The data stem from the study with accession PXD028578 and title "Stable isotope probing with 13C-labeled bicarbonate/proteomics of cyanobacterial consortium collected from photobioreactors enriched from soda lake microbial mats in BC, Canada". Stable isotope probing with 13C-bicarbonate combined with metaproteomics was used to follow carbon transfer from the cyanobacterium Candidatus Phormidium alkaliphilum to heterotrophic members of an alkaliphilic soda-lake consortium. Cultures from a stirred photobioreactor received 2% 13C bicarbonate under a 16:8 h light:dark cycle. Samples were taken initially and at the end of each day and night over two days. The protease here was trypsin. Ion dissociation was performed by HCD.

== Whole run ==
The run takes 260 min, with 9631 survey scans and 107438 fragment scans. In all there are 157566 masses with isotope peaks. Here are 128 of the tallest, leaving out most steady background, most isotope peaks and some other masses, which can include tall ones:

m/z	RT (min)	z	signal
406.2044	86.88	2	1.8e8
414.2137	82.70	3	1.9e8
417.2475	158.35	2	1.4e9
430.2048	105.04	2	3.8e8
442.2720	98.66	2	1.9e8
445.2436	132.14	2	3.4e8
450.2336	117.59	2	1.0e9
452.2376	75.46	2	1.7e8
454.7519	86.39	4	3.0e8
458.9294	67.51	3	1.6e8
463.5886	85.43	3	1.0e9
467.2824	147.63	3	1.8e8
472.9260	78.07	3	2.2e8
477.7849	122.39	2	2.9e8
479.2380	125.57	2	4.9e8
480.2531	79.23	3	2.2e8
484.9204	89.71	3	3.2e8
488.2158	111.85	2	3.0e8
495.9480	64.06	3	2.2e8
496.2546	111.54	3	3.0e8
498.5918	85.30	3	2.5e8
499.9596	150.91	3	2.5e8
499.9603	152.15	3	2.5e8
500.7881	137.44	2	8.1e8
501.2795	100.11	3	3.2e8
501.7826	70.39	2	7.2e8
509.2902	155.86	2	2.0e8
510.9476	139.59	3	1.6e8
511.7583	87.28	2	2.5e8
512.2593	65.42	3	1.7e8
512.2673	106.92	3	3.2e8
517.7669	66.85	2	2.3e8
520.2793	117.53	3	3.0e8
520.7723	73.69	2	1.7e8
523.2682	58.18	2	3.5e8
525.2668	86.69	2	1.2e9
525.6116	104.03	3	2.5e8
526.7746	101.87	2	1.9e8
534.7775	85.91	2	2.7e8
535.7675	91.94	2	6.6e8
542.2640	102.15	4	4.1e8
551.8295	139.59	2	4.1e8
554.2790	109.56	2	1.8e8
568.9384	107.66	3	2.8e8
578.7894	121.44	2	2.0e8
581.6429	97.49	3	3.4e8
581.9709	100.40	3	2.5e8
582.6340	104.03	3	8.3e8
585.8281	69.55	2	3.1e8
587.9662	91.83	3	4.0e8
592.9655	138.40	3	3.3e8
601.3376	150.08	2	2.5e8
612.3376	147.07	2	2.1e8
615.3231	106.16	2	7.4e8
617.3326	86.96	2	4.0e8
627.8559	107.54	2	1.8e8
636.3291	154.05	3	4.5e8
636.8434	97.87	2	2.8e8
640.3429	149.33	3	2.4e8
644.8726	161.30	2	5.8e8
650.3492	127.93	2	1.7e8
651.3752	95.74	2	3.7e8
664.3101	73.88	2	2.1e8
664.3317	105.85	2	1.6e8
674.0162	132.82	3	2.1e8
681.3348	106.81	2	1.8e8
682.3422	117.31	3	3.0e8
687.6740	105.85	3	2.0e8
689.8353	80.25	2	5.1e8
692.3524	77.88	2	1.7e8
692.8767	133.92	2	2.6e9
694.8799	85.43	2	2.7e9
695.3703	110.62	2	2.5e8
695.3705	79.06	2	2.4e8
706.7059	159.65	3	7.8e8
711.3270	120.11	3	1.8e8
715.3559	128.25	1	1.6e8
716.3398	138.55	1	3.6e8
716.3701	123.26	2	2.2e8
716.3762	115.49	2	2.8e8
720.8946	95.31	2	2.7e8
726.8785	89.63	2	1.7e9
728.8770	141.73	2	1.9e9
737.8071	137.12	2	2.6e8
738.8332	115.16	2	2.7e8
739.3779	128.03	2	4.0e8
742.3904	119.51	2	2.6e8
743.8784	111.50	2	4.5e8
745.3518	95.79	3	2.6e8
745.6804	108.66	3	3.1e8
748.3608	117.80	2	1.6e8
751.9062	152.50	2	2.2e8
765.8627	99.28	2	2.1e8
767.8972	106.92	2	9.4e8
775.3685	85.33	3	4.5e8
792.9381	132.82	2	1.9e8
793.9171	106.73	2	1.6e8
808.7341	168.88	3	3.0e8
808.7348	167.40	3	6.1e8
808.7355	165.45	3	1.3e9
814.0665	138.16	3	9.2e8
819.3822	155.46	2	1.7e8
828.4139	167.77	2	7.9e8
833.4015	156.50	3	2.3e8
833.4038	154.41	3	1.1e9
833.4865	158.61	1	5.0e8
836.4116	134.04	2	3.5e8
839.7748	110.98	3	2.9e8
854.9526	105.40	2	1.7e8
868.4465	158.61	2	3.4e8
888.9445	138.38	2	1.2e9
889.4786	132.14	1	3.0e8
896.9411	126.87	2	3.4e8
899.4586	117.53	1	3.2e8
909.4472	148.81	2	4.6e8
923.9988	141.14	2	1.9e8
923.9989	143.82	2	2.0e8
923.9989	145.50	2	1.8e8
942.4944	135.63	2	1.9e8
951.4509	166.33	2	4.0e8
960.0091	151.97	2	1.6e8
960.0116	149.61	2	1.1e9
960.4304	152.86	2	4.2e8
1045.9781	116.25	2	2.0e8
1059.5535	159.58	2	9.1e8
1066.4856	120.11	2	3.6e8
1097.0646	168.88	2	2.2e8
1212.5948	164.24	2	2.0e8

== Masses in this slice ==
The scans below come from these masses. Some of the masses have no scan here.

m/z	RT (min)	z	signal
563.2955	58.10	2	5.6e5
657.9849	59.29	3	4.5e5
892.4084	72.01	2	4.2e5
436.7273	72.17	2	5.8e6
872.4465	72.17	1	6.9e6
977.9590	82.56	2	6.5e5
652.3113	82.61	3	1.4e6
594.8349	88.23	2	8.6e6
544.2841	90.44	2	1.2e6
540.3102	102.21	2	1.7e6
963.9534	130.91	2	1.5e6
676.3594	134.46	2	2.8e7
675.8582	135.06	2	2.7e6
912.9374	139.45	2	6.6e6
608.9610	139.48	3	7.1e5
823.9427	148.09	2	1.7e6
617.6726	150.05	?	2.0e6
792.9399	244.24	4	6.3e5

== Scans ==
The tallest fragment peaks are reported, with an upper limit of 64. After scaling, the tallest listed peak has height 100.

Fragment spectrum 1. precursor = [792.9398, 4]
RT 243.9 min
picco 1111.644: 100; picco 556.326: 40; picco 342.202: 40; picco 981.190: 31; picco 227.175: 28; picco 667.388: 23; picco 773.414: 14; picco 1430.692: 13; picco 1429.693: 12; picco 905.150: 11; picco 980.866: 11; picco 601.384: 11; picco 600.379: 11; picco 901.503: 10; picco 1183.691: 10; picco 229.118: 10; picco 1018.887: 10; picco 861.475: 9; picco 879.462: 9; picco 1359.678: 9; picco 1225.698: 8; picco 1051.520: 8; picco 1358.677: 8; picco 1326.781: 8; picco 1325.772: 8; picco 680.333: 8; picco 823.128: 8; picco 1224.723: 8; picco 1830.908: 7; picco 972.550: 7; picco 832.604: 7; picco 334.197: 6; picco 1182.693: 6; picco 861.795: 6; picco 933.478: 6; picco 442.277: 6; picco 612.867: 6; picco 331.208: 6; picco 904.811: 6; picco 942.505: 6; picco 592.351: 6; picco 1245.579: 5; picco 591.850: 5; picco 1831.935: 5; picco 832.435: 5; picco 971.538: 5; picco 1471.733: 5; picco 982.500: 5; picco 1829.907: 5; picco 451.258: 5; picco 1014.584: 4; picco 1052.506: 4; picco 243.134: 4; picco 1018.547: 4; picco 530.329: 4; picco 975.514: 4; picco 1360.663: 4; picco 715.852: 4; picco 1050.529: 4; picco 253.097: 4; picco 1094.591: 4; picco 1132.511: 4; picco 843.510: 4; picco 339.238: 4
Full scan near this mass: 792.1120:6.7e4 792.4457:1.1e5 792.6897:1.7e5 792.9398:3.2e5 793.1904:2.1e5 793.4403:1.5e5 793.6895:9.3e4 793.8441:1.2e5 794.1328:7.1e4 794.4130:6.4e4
Fragment ions: b2 (227.18), internal LD (229.12), internal EI (243.13), internal PLK (339.24), b3 (342.20), y7(2+) (451.26), y4 (530.33), y9(2+) (556.33), y10(2+) (612.87), y6 (773.41), y7 (901.50), y23(3+) (904.81), y23(3+) M+1 (905.15), y24(3+) (942.51), y8 (1014.58), y26(3+) (1018.55), y26(3+) M+1 (1018.89), y9 (1111.64), y10 (1224.72), y11 (1325.77), y11 M+1 (1326.78), b13 (1471.73)
What it could be:
  ILDLMDADSLRDILAWTIPLKNEILER via the M+2 peak - 0.99

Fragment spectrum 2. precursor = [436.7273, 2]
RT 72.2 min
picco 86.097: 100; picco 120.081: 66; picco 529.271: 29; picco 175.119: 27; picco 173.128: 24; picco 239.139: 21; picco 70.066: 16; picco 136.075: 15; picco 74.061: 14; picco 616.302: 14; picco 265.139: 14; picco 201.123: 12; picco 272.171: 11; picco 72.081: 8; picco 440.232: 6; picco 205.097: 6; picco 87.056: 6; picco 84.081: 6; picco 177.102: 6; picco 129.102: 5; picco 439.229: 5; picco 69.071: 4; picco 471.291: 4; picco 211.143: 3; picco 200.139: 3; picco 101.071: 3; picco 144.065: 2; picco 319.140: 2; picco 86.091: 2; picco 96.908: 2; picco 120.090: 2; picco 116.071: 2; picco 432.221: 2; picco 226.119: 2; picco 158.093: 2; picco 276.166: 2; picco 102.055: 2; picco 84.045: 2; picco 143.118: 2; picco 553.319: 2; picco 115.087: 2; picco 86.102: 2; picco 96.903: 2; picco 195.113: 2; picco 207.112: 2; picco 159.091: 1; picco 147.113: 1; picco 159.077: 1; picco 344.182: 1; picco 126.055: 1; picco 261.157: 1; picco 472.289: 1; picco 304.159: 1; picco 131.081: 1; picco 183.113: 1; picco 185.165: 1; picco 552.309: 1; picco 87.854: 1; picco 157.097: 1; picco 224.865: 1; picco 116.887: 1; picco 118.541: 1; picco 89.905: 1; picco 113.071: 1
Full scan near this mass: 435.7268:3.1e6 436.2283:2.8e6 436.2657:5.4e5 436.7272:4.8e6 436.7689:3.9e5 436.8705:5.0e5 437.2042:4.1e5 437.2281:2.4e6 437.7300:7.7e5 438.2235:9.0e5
Fragment ions: Imm-P (70.07), Imm-T (74.06), Imm-E-18 (84.05), Imm-L/I (86.10), Imm-Q (101.07), Imm-E (102.06), a1 (116.07), b1 (144.07), y1-17 (158.09), internal IS-28 (173.13), y1 (175.12), internal IS-18 (183.11), internal IS (201.12), internal PQ (226.12), b2-18 (239.14), y4(2+) (265.14), y2 (304.16), b3 (344.18), y3 (432.22), y4 (529.27), y5 (616.30)
What it could be:
  [Acetyl]-TISPQER - 0.99

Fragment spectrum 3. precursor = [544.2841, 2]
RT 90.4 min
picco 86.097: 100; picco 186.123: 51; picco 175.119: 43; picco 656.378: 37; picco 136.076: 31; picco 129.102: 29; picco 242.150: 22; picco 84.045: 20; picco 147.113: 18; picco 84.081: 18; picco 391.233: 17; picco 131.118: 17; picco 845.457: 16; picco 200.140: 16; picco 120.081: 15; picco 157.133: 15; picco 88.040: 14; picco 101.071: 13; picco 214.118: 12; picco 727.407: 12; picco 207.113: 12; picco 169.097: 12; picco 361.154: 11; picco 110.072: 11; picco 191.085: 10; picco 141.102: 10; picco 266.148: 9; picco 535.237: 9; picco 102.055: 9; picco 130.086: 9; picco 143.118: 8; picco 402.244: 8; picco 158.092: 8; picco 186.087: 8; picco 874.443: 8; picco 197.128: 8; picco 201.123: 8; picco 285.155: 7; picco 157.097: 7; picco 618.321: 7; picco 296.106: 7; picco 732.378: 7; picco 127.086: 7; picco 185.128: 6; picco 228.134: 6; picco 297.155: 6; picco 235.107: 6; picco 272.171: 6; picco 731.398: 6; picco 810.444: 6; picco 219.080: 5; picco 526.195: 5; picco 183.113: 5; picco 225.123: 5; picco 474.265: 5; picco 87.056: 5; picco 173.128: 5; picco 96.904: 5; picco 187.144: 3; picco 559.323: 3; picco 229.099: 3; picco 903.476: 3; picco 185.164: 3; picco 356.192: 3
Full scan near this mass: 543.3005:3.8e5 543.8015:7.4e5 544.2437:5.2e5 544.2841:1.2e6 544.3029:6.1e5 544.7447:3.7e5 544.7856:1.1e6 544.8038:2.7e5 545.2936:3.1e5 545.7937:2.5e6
Fragment ions: Imm-K-17 (84.08), a1 (87.06), Imm-F (120.08), y1-18 (129.10), y1-17 (130.09), y1 (147.11), a2 (186.12), b2 (214.12), internal APP (266.15), b3-64 (297.16), b3 (361.15), y3 (391.23), y5 (559.32), y6 (656.38), y7 (727.41), y8-64 (810.44), y8 (874.44)
What it could be:
  NVM[Oxidation]APPAPFK - 0.99

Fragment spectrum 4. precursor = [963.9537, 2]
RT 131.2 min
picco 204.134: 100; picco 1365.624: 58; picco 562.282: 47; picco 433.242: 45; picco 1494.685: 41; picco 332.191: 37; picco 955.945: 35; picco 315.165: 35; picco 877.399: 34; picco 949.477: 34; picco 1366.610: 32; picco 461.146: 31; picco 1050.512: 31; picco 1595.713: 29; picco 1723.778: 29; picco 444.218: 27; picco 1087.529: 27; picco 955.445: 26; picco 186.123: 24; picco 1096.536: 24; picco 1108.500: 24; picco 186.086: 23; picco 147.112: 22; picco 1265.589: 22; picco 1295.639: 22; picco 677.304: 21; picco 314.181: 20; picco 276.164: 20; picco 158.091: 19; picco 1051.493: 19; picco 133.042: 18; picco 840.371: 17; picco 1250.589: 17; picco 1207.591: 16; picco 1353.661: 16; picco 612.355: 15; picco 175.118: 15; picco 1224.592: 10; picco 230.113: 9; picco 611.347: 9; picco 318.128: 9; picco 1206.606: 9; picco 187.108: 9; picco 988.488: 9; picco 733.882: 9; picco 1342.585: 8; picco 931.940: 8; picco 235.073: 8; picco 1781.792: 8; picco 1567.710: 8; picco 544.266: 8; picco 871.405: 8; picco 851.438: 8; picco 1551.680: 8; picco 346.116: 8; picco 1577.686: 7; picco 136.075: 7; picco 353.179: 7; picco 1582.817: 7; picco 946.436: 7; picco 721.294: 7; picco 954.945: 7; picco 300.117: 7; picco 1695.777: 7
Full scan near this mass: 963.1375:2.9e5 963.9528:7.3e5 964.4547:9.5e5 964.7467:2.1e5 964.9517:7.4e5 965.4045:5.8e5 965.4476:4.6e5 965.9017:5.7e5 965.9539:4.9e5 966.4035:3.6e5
Fragment ions: no ion series assigned
What it could be: no reliable match

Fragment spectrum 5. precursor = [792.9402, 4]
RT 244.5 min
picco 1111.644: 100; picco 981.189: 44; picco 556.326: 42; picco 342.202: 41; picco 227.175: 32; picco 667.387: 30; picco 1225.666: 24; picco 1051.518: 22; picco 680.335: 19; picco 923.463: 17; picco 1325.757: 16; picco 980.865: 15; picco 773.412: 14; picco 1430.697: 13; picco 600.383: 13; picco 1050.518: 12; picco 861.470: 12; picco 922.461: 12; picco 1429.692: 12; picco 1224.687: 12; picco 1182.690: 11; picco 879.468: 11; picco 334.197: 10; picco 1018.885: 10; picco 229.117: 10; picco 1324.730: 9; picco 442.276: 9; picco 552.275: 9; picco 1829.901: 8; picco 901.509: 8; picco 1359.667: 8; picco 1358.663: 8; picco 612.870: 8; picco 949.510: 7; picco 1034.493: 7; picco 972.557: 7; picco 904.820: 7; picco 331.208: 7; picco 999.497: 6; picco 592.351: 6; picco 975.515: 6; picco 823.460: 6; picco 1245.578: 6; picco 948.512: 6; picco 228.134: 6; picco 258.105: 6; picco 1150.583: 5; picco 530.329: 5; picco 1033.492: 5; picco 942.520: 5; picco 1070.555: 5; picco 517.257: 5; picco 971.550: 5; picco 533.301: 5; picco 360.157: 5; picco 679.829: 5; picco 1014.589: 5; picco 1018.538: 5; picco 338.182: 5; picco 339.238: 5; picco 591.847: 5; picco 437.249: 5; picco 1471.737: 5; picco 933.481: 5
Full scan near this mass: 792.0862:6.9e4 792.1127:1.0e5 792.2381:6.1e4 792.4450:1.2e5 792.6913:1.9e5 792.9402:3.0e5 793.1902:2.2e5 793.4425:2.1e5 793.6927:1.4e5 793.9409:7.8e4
Fragment ions: b2 (227.18), internal LD (229.12), internal PLK (339.24), b3 (342.20), internal DLM (360.16), y4 (530.33), y9(2+) (556.33), y10(2+) (612.87), b12(2+) (679.83), b12(2+) M+1 (680.34), y6 (773.41), y7 (901.51), y23(3+) (904.82), y24(3+) (942.52), y25(3+) (980.87), y8 (1014.59), y26(3+) (1018.54), y9 (1111.64), y21-18(2+) (1224.69), y11 (1325.76), b12 (1358.66), b12 M+1 (1359.67), b13 (1471.74)
What it could be:
  ILDLMDADSLRDILAWTIPLKNEILER via the M+2 peak - 0.99

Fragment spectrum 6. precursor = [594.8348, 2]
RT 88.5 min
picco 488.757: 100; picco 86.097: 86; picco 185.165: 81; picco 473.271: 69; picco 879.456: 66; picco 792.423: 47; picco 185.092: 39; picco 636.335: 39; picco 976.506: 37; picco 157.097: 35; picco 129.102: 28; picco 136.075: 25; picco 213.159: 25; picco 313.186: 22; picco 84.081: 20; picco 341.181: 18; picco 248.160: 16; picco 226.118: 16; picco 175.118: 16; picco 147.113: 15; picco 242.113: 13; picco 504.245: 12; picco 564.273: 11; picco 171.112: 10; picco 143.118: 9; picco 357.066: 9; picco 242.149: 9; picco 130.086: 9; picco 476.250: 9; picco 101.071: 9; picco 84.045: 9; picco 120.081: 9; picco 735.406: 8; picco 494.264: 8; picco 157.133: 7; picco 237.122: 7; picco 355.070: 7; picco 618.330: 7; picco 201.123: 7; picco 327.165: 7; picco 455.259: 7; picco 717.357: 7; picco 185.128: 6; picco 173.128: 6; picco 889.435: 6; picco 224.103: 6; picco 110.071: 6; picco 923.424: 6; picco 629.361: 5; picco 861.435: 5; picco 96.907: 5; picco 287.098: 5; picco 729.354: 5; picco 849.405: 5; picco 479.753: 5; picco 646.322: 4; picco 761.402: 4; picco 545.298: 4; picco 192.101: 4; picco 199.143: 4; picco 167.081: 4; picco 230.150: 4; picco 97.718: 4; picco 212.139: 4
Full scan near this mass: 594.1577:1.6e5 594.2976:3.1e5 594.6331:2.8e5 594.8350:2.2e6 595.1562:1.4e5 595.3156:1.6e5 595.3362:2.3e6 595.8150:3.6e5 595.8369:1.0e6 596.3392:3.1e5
Fragment ions: Imm-Q-17 (84.05), Imm-K-17 (84.08), Imm-L/I (86.10), Imm-Q (101.07), y1-18 (129.10), y1-17 (130.09), Imm-Y (136.08), y1 (147.11), internal GV (157.10), internal PS-18 (167.08), internal PS (185.09), a2 (185.17), b2 (213.16), internal PSG-18 (224.10), internal PQ (226.12), y2-18 (230.15), internal PSG (242.11), y2 (248.16), internal PQT (327.17), internal PSGV (341.18), y4-18 (455.26), y4 (473.27), y9-18(2+) (479.75), y9(2+) (488.76), internal PSGVY (504.25), y10(2+) (545.30), y5-18 (618.33), y5 (636.34), y6 (735.41), y7 (792.42), y8 (879.46), y9 (976.51)
What it could be:
  VLPSGVYPQTK - 0.99

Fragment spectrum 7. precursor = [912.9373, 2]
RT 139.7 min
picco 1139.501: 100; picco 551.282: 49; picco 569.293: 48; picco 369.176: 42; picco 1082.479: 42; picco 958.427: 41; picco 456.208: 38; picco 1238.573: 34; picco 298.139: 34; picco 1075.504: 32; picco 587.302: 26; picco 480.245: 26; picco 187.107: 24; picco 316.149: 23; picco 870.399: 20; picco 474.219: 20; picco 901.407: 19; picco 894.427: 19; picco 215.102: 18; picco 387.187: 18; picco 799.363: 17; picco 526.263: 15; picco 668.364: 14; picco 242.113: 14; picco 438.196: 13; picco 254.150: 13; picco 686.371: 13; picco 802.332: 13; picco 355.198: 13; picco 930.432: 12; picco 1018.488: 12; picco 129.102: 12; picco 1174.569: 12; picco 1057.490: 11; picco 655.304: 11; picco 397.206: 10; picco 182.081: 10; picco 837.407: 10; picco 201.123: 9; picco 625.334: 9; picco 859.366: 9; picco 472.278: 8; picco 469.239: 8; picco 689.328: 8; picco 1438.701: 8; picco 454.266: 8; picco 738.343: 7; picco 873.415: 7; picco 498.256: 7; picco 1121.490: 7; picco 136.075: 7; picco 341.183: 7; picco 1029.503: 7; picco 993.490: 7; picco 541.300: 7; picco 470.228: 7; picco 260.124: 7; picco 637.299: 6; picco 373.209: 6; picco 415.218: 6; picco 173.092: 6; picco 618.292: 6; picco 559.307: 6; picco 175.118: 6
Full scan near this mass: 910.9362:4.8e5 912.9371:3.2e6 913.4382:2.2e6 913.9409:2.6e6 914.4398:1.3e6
Fragment ions: Imm-Y (136.08), internal TA (173.09), y1 (182.08), a2 (187.11), internal VT (201.12), b2 (215.10), internal TAS-18 (242.11), internal VGP (254.15), internal TAS (260.12), b3-18 (298.14), b3 (316.15), b4-18 (369.18), internal TASL (373.21), b4 (387.19), b5-18 (456.21), internal PDAGK (469.24), b5 (474.22), a6 (559.31), b6-18 (569.29), b6 (587.30), b7-18 (668.36), b7 (686.37), y7 (799.36), y8 (870.40), y10-64 (1018.49), y11-64 (1075.50), y10 (1082.48), y11-18 (1121.49), y11 (1139.50), y12-64 (1174.57), y12 (1238.57)
What it could be:
  DVTASLVGPDAGKEM[Oxidation]GVY - 0.99

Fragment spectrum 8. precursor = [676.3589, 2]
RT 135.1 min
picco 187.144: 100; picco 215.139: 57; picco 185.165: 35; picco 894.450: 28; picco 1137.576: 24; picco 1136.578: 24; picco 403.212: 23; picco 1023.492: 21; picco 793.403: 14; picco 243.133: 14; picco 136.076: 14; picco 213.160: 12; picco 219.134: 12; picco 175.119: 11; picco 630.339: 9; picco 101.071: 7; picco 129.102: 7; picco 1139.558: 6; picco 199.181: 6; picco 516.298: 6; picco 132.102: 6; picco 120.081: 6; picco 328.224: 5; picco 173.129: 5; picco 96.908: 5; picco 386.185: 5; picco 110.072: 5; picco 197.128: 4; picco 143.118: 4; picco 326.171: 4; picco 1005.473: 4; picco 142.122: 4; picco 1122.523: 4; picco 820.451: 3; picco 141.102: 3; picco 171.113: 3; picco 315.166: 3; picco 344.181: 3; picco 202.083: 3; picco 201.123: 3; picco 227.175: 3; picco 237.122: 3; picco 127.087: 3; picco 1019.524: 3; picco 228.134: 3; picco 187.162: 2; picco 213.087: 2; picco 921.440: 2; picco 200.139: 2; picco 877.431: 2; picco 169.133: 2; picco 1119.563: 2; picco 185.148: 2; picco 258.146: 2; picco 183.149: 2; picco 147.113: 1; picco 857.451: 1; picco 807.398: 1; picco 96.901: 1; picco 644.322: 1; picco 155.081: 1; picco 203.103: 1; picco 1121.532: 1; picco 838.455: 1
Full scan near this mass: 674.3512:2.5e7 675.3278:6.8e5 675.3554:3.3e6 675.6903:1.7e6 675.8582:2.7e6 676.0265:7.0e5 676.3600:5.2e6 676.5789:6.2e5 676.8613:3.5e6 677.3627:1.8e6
Fragment ions: Imm-Y (136.08), y1 (175.12), a2 (187.14), b2-18 (197.13), internal II-28 (199.18), internal NL-28 (200.14), b2 (215.14), internal II (227.18), internal NL (228.13), internal IE (243.13), internal IET-18 (326.17), b3 (328.22), internal IET (344.18), y3-17 (386.19), y3 (403.21), y4 (516.30), y5 (630.34), y6 (793.40), y7-17 (877.43), y7 (894.45), y8-18 (1005.47), y8 (1023.49), y9 (1136.58), y9 M+1 (1137.58)
What it could be:
  TIIETYNLPMR via the M+1 peak - 0.99

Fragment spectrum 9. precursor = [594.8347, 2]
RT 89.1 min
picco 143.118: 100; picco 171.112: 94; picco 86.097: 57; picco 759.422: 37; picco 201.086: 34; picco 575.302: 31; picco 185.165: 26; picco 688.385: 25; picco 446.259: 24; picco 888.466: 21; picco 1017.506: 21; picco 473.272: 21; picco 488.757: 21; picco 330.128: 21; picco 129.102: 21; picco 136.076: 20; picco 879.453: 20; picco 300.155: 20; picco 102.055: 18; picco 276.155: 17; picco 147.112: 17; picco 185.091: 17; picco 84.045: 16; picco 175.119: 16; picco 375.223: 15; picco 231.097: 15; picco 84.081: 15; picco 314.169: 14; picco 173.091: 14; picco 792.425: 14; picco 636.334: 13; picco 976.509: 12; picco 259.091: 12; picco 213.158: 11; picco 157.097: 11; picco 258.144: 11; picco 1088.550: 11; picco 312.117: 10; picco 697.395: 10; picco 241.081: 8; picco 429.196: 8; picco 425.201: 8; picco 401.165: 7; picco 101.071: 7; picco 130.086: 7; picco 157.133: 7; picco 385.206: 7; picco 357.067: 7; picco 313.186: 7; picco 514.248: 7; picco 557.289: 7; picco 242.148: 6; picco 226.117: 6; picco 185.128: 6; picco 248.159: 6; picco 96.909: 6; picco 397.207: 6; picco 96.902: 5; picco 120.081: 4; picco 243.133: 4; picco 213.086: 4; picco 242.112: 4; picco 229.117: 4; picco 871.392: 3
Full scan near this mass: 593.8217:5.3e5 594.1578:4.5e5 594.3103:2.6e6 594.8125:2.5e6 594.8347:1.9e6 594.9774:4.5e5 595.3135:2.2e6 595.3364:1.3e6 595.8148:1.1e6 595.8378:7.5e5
Same precursor as scan 6. Recurring here: that scan's y1, y2, y4, y5, y7, y8, y9 and y9(2+).
Fragment ions: Imm-Q-17 (84.05), Imm-K-17 (84.08), Imm-L/I (86.10), Imm-Q (101.07), y1-18 (129.10), y1-17 (130.09), Imm-Y (136.08), y1 (147.11), a2 (185.17), b2 (213.16), internal PSG (242.11), y2 (248.16), y4 (473.27), y9(2+) (488.76), y5 (636.33), y7 (792.43), y8 (879.45), y9 (976.51)
What it could be:
  VLPSGVYPQTK - 0.99
Looks chimeric with: VAEEAIEAVEK [z=2] - b2 (171.11), y2 (276.16), b3 (300.16), y3 (375.22), b4 (429.20), y4 (446.26), y5 (575.30), y6 (688.39), y7 (759.42), y8 (888.47), y9 (1017.51), y10 (1088.55)

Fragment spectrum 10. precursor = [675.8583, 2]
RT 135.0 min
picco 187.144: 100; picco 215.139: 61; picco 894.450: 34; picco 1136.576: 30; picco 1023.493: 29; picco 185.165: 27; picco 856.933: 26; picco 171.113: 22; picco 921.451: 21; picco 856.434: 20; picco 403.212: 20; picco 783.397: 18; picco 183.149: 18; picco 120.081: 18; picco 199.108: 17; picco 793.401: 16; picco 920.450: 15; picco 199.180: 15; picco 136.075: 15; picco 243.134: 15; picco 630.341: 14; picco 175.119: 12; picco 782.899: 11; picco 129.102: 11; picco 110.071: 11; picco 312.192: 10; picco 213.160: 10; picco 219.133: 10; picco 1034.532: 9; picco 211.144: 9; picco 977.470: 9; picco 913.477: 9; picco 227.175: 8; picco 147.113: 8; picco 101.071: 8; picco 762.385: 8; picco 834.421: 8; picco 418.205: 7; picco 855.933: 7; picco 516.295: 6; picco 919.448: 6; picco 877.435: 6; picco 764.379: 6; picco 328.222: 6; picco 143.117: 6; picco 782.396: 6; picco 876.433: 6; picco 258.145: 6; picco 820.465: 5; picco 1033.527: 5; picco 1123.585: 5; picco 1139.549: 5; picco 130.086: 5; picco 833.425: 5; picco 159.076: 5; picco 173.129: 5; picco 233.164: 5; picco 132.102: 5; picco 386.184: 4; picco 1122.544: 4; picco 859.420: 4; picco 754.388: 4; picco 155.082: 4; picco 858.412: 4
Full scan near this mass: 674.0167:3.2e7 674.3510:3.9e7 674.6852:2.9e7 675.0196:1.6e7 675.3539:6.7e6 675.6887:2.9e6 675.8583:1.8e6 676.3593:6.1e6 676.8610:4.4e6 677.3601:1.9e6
Fragment ions: Imm-Y (136.08), y1 (175.12), internal LP-28 (183.15), a2 (187.14), internal II-28 (199.18), internal LP (211.14), b2 (215.14), internal II (227.18), internal IE (243.13), b3 (328.22), y3-17 (386.18), y3 (403.21), y4 (516.30), y5 (630.34), y6 (793.40), y7-18 (876.43), y7-18 M+1 (877.44), y7 (894.45), y8 (1023.49), y9 (1136.58)
What it could be:
  TIIETYNLPMR - 0.99

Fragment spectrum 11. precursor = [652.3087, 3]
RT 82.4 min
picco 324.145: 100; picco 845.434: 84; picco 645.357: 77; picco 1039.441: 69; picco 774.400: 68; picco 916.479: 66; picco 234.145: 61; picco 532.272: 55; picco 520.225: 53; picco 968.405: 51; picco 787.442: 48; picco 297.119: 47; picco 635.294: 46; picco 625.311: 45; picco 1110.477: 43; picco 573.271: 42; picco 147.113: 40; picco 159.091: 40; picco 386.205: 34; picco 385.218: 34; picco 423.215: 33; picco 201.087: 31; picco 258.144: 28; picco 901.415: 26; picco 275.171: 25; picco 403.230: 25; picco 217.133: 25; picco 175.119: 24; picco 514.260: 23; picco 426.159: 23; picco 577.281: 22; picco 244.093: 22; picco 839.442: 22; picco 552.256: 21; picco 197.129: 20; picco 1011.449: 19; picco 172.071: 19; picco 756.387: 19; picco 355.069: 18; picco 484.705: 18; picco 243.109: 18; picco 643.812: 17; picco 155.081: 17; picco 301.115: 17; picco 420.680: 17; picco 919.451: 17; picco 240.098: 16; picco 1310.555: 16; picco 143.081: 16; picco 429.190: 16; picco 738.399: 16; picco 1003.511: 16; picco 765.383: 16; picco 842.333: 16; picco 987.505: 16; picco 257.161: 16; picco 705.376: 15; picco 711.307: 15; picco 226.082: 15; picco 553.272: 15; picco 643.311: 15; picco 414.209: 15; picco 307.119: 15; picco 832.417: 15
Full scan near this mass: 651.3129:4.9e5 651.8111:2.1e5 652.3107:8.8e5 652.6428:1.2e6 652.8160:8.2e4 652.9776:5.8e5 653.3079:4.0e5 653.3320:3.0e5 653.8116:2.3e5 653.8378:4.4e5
Fragment ions: internal AA (143.08), y1 (147.11), a2 (155.08), internal AE (201.09), internal NE-18 (226.08), internal NE (244.09), y2-18 (257.16), y2-17 (258.14), y2 (275.17), b3 (297.12), y3-18 (385.22), y3-17 (386.21), y3 (403.23), y7-18(2+) (414.21), b7(2+) (420.68), y7(2+) (423.22), b4 (426.16), b8(2+) (484.71), y4-18 (514.26), b9(2+) (520.23), y4 (532.27), y5 (645.36), b6 (711.31), y6-18 (756.39), y13(2+) (765.38), y6 (774.40), y7 (845.43), y8 (916.48), b8 (968.41), y9 (987.51), a9 (1011.45), b9 (1039.44), b10 (1110.48), b12 (1310.56)
What it could be:
  [Gln->pyro-Glu]-QANEEREQAAAEIEQQK - 0.99

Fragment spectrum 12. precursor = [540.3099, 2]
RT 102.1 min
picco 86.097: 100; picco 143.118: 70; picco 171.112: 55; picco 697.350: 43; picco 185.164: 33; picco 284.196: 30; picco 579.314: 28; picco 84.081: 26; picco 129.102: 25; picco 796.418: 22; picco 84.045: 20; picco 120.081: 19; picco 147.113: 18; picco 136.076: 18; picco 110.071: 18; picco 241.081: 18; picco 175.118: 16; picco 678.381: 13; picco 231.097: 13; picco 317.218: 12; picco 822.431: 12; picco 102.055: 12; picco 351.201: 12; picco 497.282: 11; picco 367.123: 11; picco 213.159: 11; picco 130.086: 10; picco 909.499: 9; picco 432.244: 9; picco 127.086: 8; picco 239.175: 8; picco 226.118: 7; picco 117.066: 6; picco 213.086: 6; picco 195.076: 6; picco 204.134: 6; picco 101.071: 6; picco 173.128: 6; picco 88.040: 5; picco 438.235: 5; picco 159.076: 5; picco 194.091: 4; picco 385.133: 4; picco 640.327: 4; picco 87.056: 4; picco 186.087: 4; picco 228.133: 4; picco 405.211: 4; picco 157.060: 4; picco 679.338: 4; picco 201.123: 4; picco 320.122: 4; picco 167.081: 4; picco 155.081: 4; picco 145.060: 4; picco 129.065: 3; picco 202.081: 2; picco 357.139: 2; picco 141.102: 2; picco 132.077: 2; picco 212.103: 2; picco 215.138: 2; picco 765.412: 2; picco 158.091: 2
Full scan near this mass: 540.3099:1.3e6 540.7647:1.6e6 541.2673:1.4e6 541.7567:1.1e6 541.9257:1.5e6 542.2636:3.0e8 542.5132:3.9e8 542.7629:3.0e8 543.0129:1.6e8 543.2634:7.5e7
Fragment ions: Imm-K-17 (84.08), Imm-L/I (86.10), Imm-F (120.08), y1-18 (129.10), y1-17 (130.09), a2 (143.12), y1 (147.11), internal GT (159.08), b2 (171.11), internal VL-28 (185.16), y2 (204.13), internal VL (213.16), b3 (284.20), y3 (351.20), y4 (438.24), y6 (640.33), y7-18 (679.34), y7 (697.35), y8 (796.42), y9 (909.50)
What it could be:
  AVLVGTTSFGK - 0.99

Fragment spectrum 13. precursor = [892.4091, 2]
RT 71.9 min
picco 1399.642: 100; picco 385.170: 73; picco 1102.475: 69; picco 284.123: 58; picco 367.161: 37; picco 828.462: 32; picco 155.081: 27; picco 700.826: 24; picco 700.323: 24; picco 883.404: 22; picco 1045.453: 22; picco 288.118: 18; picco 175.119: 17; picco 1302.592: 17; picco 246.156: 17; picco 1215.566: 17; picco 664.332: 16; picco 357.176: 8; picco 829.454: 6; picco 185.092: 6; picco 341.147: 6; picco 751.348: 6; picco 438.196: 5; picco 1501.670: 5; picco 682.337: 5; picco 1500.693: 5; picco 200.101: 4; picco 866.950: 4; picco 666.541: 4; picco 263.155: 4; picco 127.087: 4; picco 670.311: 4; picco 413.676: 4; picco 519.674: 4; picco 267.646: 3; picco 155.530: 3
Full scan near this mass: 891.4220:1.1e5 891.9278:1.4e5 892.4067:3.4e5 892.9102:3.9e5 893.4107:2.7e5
Fragment ions: a2 (127.09), b2 (155.08), y1 (175.12), internal PS (185.09), b3 (284.12), internal GET (288.12), a4 (357.18), b4-18 (367.16), b4 (385.17), b7-18 (664.33), y6 (670.31), b7 (682.34), y15(2+) (700.32), y15(2+) M+1 (700.83), precursor-18(2+) (883.40), y11 (1045.45), y12 (1102.48), y13 (1215.57), y14 (1302.59), y15 (1399.64), y16 (1500.69)
What it could be:
  PGETPSLGGGSSSGTSSYR - 0.99

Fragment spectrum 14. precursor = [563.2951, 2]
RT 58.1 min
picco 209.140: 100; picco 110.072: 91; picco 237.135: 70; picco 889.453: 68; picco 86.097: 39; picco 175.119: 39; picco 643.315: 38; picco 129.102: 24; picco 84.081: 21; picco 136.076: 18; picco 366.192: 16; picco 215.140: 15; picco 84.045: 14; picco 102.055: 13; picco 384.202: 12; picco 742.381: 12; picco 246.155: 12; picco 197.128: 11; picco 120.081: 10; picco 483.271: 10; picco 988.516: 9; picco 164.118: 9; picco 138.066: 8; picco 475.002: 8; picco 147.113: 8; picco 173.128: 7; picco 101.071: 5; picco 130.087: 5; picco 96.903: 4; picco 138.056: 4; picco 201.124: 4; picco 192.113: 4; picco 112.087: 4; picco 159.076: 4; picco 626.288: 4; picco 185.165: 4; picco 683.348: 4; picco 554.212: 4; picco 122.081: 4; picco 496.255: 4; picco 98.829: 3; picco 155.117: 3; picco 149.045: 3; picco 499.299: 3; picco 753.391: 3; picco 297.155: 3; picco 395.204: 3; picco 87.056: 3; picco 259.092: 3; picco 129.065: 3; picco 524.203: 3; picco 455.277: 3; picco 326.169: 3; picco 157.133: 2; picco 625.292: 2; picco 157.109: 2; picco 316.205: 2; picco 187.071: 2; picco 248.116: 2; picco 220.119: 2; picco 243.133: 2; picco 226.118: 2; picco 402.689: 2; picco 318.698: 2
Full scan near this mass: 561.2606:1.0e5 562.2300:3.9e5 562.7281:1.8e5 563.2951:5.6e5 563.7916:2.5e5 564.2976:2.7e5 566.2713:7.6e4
Fragment ions: Imm-Q-17 (84.05), Imm-Q (101.07), Imm-H (110.07), Imm-R-17 (112.09), Imm-F (120.08), internal AG (129.07), y1-18 (157.11), y1 (175.12), internal VP (197.13), a2 (209.14), internal PQ (226.12), b2 (237.14), internal PQA (297.16), b3-18 (366.19), b3 (384.20), a4 (455.28), b4 (483.27), y6-17 (626.29), y6 (643.32), y7 (742.38), y8 (889.45), y9 (988.52)
What it could be:
  HVFVPQAGDR - 0.99

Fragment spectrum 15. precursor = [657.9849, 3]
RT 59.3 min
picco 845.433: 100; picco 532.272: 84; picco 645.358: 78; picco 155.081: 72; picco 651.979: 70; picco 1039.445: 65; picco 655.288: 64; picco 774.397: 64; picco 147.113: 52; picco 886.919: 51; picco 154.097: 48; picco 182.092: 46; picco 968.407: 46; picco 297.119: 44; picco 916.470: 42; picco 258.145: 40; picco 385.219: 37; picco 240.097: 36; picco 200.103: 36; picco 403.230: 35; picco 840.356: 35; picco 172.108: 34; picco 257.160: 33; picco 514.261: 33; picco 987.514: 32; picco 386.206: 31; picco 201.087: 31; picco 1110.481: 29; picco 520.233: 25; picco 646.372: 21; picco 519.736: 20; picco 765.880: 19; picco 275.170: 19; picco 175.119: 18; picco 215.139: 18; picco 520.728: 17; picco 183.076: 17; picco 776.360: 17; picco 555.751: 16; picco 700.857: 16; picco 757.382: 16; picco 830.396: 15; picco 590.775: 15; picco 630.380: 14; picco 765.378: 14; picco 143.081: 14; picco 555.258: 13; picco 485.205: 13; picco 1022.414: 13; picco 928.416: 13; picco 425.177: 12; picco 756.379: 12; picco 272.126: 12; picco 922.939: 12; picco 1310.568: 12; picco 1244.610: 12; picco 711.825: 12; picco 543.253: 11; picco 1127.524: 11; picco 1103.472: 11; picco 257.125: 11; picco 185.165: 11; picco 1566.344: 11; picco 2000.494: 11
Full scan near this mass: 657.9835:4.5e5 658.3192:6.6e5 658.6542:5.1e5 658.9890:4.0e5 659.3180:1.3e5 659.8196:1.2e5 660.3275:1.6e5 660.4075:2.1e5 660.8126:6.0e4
Against scan 11, this peptide measures about 17.03 Da heavier. Recurring here: scan 11's y3, y4, y5, y6, y7, y8, y9 and y13(2+).
Fragment ions: internal AA (143.08), y1 (147.11), a2 (172.11), b2-18 (182.09), b2-17 (183.08), b2 (200.10), internal AE (201.09), internal QQ (257.13), y2-18 (257.16), y2-17 (258.15), internal AAE (272.13), y2 (275.17), b3-17 (297.12), y3-18 (385.22), y3-17 (386.21), y3 (403.23), b4-18 (425.18), y4-18 (514.26), b9-18(2+) (519.74), b9-18(2+) M+1 (520.23), y4 (532.27), internal EREQ (543.25), b10-18(2+) (555.26), b11-18(2+) (590.78), y5 (645.36), precursor-18(3+) (651.98), b12-18(2+) (655.29), y12(2+) (700.86), b13-18(2+) (711.83), y6-18 (756.38), y13(2+) (765.38), y13(2+) M+1 (765.88), y6 (774.40), b14-18(2+) (776.36), b7-17 (840.36), y7 (845.43), y15(2+) (886.92), y8 (916.47), b8-17 (968.41), y9 (987.51), b9-17 (1039.45), b10-17 (1110.48), y11 (1244.61), b12-17 (1310.57)
What it could be:
  QANEEREQAAAEIEQQK - 0.99

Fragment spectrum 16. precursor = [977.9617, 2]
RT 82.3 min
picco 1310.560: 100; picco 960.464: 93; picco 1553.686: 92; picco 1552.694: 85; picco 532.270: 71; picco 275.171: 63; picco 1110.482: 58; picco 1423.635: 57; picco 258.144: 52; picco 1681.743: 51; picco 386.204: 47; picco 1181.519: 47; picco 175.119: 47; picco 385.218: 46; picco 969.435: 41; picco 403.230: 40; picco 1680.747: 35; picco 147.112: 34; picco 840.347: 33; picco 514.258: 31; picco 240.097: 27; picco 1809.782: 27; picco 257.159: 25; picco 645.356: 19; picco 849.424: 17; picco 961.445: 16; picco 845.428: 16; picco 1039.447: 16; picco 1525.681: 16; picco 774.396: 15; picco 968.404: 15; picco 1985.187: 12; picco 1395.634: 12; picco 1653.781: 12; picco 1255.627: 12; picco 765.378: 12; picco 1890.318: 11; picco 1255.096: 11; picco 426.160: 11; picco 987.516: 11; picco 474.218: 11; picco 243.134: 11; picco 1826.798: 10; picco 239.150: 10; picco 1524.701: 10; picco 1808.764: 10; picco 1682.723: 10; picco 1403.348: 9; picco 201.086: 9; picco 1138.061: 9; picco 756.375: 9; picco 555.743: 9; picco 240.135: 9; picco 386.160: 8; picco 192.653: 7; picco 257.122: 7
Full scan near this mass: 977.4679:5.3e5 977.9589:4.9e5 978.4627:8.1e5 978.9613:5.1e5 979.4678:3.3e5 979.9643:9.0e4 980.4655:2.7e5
The same neutral mass as scan 11, at another charge and at about the same time. Recurring here: that scan's y2, y3, y4, y5, y6, y7, y9 and y13(2+).
Fragment ions: y1 (147.11), internal AE (201.09), internal EI (243.13), internal QQ (257.12), y2-18 (257.16), y2-17 (258.14), y2 (275.17), y3-18 (385.22), y3-17 (386.20), y3 (403.23), b4 (426.16), y4-18 (514.26), y4 (532.27), b10(2+) (555.74), y5 (645.36), y13(2+) (765.38), y6 (774.40), b7 (840.35), y7 (845.43), b8 (968.40), precursor-17(2+) (969.44), y9 (987.52), b9 (1039.45), b10 (1110.48), b11 (1181.52), b12 (1310.56), b13 (1423.64), b14 (1552.69), b14 M+1 (1553.69), b15 (1680.75), b15 M+1 (1681.74)
What it could be:
  [Gln->pyro-Glu]-QANEEREQAAAEIEQQK - 0.99

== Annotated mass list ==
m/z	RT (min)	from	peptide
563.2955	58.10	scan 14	HVFVPQAGDR
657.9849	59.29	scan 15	QANEEREQAAAEIEQQK
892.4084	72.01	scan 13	PGETPSLGGGSSSGTSSYR
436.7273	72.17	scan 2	[Acetyl]-TISPQER
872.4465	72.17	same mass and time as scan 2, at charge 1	[Acetyl]-TISPQER
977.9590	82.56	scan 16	[Gln->pyro-Glu]-QANEEREQAAAEIEQQK
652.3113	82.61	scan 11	[Gln->pyro-Glu]-QANEEREQAAAEIEQQK
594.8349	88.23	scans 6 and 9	VLPSGVYPQTK
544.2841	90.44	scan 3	NVM[Oxidation]APPAPFK
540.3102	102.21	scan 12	AVLVGTTSFGK
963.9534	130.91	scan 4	unknown
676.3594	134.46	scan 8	TIIETYNLPMR via the M+1 peak
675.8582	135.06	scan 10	TIIETYNLPMR
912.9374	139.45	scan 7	DVTASLVGPDAGKEM[Oxidation]GVY
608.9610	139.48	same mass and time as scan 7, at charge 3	DVTASLVGPDAGKEM[Oxidation]GVY
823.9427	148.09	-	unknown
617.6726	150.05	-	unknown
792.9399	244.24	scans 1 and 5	ILDLMDADSLRDILAWTIPLKNEILER via the M+2 peak